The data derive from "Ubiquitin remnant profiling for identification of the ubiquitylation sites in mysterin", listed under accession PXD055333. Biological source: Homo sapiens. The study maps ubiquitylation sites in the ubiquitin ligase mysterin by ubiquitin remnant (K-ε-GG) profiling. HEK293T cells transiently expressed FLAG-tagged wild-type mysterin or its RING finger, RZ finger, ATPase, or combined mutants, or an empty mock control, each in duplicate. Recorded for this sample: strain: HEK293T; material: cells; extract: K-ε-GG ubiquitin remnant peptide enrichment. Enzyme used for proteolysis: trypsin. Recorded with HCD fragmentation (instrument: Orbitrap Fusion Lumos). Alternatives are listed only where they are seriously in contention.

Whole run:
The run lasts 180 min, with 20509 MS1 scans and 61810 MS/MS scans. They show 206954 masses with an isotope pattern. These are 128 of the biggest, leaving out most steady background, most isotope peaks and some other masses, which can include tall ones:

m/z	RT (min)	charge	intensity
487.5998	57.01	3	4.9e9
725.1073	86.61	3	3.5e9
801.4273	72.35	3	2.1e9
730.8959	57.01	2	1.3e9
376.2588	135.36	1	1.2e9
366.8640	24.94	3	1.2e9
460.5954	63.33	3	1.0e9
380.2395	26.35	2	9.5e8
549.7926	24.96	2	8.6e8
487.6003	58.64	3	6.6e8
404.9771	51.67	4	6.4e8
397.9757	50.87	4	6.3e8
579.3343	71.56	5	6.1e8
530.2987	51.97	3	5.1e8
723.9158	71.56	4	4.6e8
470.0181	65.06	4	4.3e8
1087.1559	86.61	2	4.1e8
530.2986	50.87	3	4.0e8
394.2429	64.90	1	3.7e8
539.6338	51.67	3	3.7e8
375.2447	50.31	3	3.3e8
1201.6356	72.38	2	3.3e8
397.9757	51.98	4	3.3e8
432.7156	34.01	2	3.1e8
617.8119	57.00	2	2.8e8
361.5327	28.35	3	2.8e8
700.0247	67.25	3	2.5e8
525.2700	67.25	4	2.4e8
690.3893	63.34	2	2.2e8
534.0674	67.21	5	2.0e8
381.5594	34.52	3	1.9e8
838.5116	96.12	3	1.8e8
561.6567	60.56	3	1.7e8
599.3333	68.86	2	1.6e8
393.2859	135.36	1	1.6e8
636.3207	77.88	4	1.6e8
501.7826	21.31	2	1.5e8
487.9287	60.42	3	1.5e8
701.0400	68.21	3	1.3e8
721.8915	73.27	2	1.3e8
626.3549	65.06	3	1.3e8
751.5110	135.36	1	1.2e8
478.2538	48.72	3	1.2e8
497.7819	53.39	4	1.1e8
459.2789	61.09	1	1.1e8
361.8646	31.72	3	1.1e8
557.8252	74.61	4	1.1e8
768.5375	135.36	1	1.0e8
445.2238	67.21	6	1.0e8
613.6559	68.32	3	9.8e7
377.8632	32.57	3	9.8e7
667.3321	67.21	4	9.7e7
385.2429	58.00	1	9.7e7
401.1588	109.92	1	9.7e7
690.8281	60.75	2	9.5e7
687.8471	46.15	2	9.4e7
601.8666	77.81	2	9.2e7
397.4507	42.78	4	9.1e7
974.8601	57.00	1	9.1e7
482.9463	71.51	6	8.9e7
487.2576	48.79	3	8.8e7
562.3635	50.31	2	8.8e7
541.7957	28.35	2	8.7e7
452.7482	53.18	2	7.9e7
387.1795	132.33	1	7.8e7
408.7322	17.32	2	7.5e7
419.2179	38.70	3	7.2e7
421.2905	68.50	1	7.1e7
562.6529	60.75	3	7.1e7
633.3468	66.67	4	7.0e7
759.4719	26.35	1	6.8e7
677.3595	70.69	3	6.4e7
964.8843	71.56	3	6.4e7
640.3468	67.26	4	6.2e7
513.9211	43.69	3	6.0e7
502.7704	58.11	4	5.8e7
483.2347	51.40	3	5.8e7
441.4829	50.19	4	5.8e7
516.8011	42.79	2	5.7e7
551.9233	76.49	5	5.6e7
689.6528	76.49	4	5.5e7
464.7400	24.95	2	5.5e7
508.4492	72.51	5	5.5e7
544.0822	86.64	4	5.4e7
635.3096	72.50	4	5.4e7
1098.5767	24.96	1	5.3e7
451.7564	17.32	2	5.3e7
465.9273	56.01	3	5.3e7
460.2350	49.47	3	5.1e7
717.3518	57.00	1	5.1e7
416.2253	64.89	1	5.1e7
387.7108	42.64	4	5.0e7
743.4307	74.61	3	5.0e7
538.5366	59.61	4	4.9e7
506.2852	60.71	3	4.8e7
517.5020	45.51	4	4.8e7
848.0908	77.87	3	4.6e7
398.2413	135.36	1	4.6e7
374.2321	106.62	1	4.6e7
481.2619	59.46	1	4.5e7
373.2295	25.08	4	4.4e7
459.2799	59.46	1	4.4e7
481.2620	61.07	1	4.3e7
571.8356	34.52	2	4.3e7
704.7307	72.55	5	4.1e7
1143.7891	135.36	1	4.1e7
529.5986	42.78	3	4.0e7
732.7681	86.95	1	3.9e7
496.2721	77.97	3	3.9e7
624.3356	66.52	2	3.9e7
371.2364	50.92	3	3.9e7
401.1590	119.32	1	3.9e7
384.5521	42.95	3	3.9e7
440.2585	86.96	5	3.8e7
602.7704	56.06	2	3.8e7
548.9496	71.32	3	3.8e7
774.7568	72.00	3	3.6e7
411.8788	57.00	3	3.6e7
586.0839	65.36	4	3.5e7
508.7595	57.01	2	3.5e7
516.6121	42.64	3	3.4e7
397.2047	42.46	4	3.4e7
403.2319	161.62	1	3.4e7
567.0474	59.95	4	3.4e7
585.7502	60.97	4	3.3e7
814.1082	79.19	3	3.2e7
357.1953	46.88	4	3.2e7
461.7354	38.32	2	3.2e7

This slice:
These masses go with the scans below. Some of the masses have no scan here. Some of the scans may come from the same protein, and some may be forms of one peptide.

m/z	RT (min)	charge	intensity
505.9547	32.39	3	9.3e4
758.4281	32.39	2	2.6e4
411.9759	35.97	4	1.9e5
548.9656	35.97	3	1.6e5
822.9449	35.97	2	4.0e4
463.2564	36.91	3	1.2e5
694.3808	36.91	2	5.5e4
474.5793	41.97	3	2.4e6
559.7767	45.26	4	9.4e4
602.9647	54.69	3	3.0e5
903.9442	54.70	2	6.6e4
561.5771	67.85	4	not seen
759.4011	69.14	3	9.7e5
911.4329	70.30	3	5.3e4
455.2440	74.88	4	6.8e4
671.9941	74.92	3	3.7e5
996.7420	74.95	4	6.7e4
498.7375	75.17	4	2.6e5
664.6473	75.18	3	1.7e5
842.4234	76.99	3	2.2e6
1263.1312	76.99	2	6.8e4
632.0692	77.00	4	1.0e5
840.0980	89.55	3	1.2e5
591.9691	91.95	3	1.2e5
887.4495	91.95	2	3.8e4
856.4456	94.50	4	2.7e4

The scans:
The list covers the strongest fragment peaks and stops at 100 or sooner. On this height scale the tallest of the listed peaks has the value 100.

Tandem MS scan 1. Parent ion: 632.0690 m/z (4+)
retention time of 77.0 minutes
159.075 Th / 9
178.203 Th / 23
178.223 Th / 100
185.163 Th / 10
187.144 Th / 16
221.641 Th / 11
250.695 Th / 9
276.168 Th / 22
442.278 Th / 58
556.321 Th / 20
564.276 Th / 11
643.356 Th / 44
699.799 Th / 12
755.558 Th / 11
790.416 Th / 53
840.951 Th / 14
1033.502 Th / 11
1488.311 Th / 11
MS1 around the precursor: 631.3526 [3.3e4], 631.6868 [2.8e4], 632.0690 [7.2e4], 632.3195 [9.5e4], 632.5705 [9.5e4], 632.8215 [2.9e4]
Best candidate: TGASFQK[GG]AQQEFAAGVFSNPAVR (0.90)
Fragment annotation: y4 442.278 | y4++ 221.641 | y5 556.321 | y6 643.356 | y7 790.416 | b2 159.075 | b9 1033.502

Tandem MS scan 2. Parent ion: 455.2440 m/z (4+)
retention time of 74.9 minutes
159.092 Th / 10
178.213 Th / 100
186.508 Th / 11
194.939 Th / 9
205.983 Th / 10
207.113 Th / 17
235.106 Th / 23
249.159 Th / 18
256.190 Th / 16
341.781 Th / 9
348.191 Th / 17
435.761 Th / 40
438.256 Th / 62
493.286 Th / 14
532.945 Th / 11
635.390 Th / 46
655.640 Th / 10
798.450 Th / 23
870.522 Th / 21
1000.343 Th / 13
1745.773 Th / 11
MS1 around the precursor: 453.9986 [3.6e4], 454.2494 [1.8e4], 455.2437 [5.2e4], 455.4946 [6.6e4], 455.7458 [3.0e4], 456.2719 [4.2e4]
Best candidate: SFLALDWDPDLKK[GG]R (0.30); or SFLALDWDPDLK[GG]KR (0.25)
The fragments leave the site open.
Fragment annotation for the leading candidate: y6 870.522 | y6++ 435.761 | b2 235.106 | b3 348.191 | a2 207.113 | immonium W 159.092

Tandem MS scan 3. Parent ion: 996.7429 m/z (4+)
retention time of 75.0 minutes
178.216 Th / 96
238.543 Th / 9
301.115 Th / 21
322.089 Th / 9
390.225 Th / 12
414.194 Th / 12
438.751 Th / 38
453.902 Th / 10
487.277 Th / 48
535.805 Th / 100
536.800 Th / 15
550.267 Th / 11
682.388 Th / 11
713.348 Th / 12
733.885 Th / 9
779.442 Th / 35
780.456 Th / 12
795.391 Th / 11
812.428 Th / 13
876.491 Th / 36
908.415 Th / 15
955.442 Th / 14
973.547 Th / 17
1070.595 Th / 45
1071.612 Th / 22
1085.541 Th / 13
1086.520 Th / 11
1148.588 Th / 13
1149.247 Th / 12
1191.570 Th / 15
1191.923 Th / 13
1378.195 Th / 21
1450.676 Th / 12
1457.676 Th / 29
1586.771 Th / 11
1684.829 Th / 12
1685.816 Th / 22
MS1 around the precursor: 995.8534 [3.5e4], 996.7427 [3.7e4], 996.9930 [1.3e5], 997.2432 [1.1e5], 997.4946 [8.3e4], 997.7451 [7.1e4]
Best candidate: GENLEAVVC[Carbamidomethyl]EEPQVK[GG]YSTLHTQSAEPPPPPEPARI (0.90)
Fragment annotation: y6 682.388 | y7 779.442 | y7++ 390.225 | y8 876.491 | y8++ 438.751 | y9 973.547 | y9++ 487.277 | y10 1070.595 | y10++ 535.805 | y27++ 1586.771 | y29++ 1685.816 | b3 301.115 | b4 414.194 | b7 713.348 | b8 812.428 | b25++ 1457.676 | y20-H2O++ 1085.541 | b8-NH3 795.391

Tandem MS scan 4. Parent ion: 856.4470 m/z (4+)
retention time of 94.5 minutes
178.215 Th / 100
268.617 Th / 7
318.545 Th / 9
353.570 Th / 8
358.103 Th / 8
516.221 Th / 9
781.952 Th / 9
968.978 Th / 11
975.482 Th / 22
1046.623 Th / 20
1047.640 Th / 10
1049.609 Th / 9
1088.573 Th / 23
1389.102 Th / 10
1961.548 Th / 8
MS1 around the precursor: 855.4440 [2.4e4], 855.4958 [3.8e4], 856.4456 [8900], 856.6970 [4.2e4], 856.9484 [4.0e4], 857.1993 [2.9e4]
Best candidate: LLILIHDDLPTELC[Carbamidomethyl]GFQGAEVLSENDLK[GG]R (0.60)
Fragment annotation: y7 975.482 | y8 1088.573 | y16++ 968.978 | b9 1046.623

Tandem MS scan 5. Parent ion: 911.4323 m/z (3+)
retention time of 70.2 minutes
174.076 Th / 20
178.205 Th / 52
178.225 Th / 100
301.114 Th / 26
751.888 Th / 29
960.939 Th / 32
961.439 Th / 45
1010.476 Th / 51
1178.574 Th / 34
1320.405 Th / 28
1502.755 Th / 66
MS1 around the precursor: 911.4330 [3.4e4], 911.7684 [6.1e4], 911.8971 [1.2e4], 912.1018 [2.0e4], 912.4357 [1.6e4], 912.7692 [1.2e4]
Best candidate: GENLEAVVC[Carbamidomethyl]EEPQVK[GG]YSTLHTQS (0.60)
Fragment annotation: y9 1178.574 | y12 1502.755 | y12++ 751.888 | y15++ 960.939 | y16++ 1010.476 | b3 301.114 | y15++ 13C 961.439

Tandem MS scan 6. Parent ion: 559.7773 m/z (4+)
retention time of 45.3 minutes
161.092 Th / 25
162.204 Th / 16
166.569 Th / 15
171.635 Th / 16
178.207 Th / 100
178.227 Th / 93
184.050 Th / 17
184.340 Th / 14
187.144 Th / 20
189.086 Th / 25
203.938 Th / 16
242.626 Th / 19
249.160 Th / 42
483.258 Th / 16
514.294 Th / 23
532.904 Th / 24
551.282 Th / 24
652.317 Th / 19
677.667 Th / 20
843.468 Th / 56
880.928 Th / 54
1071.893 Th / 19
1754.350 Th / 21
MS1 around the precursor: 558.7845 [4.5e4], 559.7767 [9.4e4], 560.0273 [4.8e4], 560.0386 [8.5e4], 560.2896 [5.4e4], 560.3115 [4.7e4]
Best candidate: TSSTVNTK[GG]FEKEELESHR (0.55)
Fragment annotation: y10++ 652.317 | y13++ 880.928 | b2 189.086 | a2 161.092

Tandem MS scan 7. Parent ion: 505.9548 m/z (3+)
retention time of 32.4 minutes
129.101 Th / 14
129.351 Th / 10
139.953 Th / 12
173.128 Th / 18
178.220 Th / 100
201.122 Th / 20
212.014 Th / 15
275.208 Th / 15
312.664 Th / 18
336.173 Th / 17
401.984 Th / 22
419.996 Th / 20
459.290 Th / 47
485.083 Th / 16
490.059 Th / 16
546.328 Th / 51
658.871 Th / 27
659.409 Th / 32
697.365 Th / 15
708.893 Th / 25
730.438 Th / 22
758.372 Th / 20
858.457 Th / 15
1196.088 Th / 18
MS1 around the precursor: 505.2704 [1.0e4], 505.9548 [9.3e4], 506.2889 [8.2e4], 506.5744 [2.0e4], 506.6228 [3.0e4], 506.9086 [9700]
Best candidate: VTK[GG]AGGSAALSPSKK (0.99)
Fragment annotation: y2 275.208 | y4 459.290 | y5 546.328 | y6 659.409 | y7 730.438 | y14++ 708.893 | b2 201.122 | y1-H2O 129.101 | b7-H2O 697.365 | a2 173.128

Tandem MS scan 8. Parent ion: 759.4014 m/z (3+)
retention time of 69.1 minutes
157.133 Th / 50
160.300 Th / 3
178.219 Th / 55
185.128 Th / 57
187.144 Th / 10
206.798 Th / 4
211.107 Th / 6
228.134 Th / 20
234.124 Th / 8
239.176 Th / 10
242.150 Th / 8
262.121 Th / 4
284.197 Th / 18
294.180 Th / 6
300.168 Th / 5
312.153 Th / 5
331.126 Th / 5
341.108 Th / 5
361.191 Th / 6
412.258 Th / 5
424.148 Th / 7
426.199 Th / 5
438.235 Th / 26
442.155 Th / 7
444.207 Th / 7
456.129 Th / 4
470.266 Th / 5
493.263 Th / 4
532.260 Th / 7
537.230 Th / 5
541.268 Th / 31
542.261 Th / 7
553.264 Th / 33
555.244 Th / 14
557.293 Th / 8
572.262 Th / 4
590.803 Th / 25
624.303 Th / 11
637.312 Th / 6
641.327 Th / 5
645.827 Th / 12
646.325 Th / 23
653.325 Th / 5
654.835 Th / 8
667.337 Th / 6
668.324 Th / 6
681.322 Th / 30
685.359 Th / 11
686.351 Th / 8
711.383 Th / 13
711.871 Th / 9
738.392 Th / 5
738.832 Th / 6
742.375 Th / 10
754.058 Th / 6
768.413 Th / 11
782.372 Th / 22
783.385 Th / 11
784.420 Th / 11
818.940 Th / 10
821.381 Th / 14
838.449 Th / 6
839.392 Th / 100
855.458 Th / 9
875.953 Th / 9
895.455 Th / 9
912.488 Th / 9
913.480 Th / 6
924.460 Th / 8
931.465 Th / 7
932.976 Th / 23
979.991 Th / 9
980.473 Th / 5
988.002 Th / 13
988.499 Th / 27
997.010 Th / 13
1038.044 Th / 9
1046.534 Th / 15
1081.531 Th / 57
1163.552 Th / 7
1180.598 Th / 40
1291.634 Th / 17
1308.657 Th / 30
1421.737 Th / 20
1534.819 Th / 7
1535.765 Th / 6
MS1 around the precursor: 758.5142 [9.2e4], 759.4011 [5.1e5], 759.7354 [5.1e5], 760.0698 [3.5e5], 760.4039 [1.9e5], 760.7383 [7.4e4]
Best candidate: ALVQNDTLLQVK[GG]GTGAN[Deamidated]GSFK (0.65)
Fragment annotation: y2 294.180 | y4 438.235 | y5 553.264 | y6 624.303 | y7 681.322 | y8 782.372 | y9 839.392 | y10 1081.531 | y10++ 541.268 | y11 1180.598 | y11++ 590.803 | y12 1308.657 | y12++ 654.835 | y13 1421.737 | y14 1534.819 | y16++ 875.953 | y17++ 932.976 | y18++ 997.010 | y19++ 1046.534 | b2 185.128 | b3 284.197 | b4 412.258 | b6 641.327 | b7 742.375 | b8 855.458 | y4-NH3++ 211.107 | y9-H2O 821.381 | y10-H2O++ 532.260 | y12-NH3 1291.634 | y12-H2O++ 645.827 | y12-NH3++ 646.325 | y17-NH3++ 924.460 | y18-H2O++ 988.002 | y18-NH3++ 988.499 | a2 157.133 | int. VQ 228.134 | int. LQ 242.150 | int. K[GG]G 300.168 | int. NDT 331.126 | int. NDTL 444.207

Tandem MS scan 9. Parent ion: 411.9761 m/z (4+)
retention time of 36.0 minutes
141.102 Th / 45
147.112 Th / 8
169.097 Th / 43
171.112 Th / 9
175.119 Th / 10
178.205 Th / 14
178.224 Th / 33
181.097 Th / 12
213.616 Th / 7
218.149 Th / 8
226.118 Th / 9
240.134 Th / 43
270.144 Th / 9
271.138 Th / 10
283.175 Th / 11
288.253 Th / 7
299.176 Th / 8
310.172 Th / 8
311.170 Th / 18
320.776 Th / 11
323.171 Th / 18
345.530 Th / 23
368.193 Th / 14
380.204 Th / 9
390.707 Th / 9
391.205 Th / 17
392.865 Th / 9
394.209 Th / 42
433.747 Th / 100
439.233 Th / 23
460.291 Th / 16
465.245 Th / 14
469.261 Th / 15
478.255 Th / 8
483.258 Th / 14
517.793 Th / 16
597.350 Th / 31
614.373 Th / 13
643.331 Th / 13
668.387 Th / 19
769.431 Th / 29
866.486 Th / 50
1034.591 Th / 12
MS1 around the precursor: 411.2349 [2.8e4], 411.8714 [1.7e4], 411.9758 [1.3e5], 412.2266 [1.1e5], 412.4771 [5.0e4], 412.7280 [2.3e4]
Best candidate: GAPAAATAPAPTAHK[GG]AK (0.99)
Fragment annotation: y1 147.112 | y2 218.149 | y3 460.291 | y4 597.350 | y4++ 299.176 | y5 668.387 | y6 769.431 | y7 866.486 | y7++ 433.747 | y8++ 469.261 | y9 1034.591 | y9++ 517.793 | y9+++ 345.530 | b3 226.118 | b5 368.193 | b6 439.233 | int. AP-CO 141.102 | int. AP 169.097 | int. APA 240.134 | int. TAP 270.144 | int. APAA 311.170 | int. HK[GG] 380.204 | int. PAAATA 483.258

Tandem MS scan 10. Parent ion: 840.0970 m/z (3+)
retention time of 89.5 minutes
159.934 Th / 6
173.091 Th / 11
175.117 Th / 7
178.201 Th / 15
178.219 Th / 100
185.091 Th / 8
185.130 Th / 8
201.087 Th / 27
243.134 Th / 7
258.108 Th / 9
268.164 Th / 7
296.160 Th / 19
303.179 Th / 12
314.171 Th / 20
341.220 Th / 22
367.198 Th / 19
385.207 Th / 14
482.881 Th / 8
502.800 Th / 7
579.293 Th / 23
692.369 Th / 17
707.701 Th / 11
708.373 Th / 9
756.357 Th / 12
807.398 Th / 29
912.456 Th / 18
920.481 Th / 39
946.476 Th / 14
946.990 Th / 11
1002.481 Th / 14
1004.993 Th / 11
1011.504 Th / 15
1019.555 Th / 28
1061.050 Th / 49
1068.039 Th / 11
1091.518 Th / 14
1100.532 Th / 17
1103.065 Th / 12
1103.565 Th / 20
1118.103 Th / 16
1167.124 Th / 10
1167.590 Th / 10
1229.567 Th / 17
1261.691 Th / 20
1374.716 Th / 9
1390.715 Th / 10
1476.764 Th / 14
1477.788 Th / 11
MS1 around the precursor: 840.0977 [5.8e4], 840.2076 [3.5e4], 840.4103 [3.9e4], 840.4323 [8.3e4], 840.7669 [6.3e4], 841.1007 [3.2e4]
Best candidate: EALALEENATSQK[GG]VLDIFEQR (0.99)
Fragment annotation: y1 175.117 | y2 303.179 | y4 579.293 | y5 692.369 | y6 807.398 | y7 920.481 | y8 1019.555 | y9 1261.691 | y11 1476.764 | y15++ 946.476 | y18++ 1103.065 | b2 201.087 | b3 314.171 | b4 385.207 | y16-NH3++ 1002.481 | b3-H2O 296.160 | b4-H2O 367.198 | a2 173.091 | int. AL 185.130 | int. LE 243.134 | int. EQ 258.108 | y18++ 13C 1103.565

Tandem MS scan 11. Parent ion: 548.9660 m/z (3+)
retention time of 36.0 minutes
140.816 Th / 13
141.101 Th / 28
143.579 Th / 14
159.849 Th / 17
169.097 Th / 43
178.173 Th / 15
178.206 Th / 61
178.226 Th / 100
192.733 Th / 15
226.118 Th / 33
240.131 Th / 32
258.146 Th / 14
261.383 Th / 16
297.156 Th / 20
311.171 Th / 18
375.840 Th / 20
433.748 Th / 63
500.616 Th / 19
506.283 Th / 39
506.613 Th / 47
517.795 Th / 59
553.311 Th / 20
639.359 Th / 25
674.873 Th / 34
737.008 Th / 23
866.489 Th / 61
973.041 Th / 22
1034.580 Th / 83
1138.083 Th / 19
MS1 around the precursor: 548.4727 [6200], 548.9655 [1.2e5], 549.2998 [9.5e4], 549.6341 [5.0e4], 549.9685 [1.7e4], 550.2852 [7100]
Same neutral mass as scan 9, in a different charge state and at about the same time. Recurring here: that scan's b3, y7, y7++, y9 and y9++.
Best candidate: GAPAAATAPAPTAHK[GG]AK (0.75); or GAPAAATAPAPTAHKAK[GG] (0.15)
The fragments leave the site open.
Fragment annotation for the leading candidate: y7 866.489 | y7++ 433.748 | y9 1034.580 | y9++ 517.795 | y10++ 553.311 | y12++ 639.359 | y13++ 674.873 | y15+++ 506.283 | b3 226.118 | b4 297.156 | int. AP-CO 141.101 | int. AP 169.097 | int. APAA 311.171

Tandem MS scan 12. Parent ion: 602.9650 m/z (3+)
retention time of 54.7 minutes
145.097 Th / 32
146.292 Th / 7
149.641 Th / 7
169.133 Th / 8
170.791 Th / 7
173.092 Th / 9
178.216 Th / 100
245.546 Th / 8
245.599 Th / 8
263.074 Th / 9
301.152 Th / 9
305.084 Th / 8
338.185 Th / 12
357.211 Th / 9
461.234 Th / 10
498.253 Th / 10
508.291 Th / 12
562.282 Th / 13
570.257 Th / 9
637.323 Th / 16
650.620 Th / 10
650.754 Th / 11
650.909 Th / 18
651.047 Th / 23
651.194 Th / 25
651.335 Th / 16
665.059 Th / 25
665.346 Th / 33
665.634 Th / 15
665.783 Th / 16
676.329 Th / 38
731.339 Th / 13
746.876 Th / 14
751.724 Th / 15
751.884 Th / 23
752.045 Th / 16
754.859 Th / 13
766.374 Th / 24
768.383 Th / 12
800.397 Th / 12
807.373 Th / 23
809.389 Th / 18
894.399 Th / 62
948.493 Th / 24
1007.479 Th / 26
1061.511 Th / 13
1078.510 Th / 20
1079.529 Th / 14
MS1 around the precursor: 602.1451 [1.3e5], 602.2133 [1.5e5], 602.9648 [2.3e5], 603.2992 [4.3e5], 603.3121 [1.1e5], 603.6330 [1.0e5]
Best candidate: TAQWK[GG]ALSMNTENAK (0.99)
Fragment annotation: y4 461.234 | y5 562.282 | y6 676.329 | y7 807.373 | y8 894.399 | y9 1007.479 | y10 1078.510 | b2 173.092 | b3 301.152 | b6 800.397 | y10-NH3 1061.511 | y13-NH3++ 809.389 | a2 145.097

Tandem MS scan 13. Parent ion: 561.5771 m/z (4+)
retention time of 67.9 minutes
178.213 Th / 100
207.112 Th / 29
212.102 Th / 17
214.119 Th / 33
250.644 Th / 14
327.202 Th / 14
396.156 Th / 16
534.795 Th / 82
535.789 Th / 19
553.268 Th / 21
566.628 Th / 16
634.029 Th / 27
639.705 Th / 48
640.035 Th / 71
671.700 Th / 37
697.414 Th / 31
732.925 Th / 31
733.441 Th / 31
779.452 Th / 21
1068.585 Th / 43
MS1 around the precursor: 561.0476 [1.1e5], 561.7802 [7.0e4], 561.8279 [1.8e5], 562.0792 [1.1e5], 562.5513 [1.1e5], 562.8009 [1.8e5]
Best candidate: QGGLGPIRIPLLSDLTHQISK (0.40)
Fragment annotation: y13++ 732.925 | b8 779.452

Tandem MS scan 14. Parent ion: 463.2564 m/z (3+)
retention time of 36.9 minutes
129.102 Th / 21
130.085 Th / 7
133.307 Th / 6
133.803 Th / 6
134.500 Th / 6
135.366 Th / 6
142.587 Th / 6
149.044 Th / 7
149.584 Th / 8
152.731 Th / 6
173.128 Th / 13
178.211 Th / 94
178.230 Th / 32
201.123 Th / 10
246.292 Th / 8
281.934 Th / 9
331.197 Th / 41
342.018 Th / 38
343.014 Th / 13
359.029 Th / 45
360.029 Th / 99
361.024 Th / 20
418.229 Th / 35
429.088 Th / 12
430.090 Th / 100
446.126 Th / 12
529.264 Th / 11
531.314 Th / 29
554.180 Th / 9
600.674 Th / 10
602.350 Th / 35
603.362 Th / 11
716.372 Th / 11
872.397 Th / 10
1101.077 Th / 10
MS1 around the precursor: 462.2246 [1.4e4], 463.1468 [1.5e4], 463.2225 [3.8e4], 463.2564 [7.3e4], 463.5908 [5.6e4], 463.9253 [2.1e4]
Relative to scan 7, this peptide measures about 128.10 Da lighter. The peaks in common include scan 7's b2. Shifted by that mass: that scan's y4 to 331.197 (y3 here), y5 to 418.229 (y4 here), y6 to 531.314 (y5 here), y7 to 602.350 (y6 here).
Best candidate: VTK[GG]AGGSAALSPSK (0.90)
Fragment annotation: y3 331.197 | y4 418.229 | y5 531.314 | y6 602.350 | b2 201.123 | y1-H2O 129.102 | y1-NH3 130.085 | a2 173.128

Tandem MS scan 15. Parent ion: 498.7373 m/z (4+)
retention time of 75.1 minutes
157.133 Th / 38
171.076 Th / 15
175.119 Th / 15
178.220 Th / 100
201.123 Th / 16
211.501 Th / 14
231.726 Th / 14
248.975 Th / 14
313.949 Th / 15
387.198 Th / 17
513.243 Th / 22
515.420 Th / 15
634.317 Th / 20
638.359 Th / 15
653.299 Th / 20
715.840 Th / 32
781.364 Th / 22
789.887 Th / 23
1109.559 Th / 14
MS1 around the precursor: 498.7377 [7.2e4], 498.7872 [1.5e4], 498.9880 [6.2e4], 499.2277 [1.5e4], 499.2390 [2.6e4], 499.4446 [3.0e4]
Best candidate: ALDDFYK[GG]MLQHEPDR (0.99)
Fragment annotation: y1 175.119 | y3 387.198 | y5 653.299 | y6 781.364 | y8++ 513.243 | y9++ 634.317 | y10++ 715.840 | a2 157.133

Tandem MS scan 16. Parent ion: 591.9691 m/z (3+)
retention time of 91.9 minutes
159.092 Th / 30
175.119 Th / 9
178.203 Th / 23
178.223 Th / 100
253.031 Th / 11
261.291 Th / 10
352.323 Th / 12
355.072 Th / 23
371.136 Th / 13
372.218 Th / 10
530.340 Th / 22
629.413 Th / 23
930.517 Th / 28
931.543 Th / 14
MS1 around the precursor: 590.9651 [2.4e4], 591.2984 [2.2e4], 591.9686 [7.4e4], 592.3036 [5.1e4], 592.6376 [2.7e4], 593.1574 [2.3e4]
Best candidate: DSWLDNIDWVK[GG]IR (0.90)
Fragment annotation: y1 175.119 | y3 530.340 | y4 629.413 | y6 930.517 | b3-H2O 371.136 | immonium W 159.092

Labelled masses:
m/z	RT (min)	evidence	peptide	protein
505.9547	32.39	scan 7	VTK[GG]AGGSAALSPSKK	H1-10
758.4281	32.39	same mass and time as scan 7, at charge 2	VTK[GG]AGGSAALSPSKK	H1-10
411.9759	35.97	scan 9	GAPAAATAPAPTAHK[GG]AK	H1-10
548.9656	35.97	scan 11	GAPAAATAPAPTAHK[GG]AK (site uncertain)	H1-10
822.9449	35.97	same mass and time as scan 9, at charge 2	GAPAAATAPAPTAHK[GG]AK	H1-10
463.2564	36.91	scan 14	VTK[GG]AGGSAALSPSK	H1-10
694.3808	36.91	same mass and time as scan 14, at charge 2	VTK[GG]AGGSAALSPSK	H1-10
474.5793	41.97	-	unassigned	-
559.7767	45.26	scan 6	TSSTVNTK[GG]FEKEELESHR (uncertain)	SLC4A7 (or a close relative), if the peptide is right
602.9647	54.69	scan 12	TAQWK[GG]ALSMNTENAK	SLC4A7 (or a close relative)
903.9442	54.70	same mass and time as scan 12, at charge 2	TAQWK[GG]ALSMNTENAK	SLC4A7 (or a close relative)
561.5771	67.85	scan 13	QGGLGPIRIPLLSDLTHQISK (only a guess)	PRDX4, if the peptide is right
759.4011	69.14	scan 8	ALVQNDTLLQVK[GG]GTGAN[Deamidated]GSFK (uncertain)	H1-10, if the peptide is right
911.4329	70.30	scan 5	GENLEAVVC[Carbamidomethyl]EEPQVK[GG]YSTLHTQS (uncertain)	CD99L2, if the peptide is right
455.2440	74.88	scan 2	SFLALDWDPDLKK[GG]R (only a guess)	USP15, if the peptide is right
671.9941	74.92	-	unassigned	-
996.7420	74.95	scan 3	GENLEAVVC[Carbamidomethyl]EEPQVK[GG]YSTLHTQSAEPPPPPEPARI	CD99L2
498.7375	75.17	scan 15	ALDDFYK[GG]MLQHEPDR	PELO
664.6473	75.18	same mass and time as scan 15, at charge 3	ALDDFYK[GG]MLQHEPDR	PELO
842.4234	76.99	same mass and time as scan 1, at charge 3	TGASFQK[GG]AQQEFAAGVFSNPAVR	SCAMP3
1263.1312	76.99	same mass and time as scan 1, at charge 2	TGASFQK[GG]AQQEFAAGVFSNPAVR	SCAMP3
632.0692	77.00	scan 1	TGASFQK[GG]AQQEFAAGVFSNPAVR	SCAMP3
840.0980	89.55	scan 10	EALALEENATSQK[GG]VLDIFEQR	ARHGEF40
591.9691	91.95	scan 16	DSWLDNIDWVK[GG]IR	CD2BP2
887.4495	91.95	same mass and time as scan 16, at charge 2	DSWLDNIDWVK[GG]IR	CD2BP2
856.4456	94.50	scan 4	LLILIHDDLPTELC[Carbamidomethyl]GFQGAEVLSENDLK[GG]R (uncertain)	ARHGEF40, if the peptide is right

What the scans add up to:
- Scans 7, 9, 11 and 14: 3 peptides of Histone H1.10 (H1-10, Q92522). These scans cover residues 21-35 and 129-145 of its 213 residues. Scan 8 may belong here too.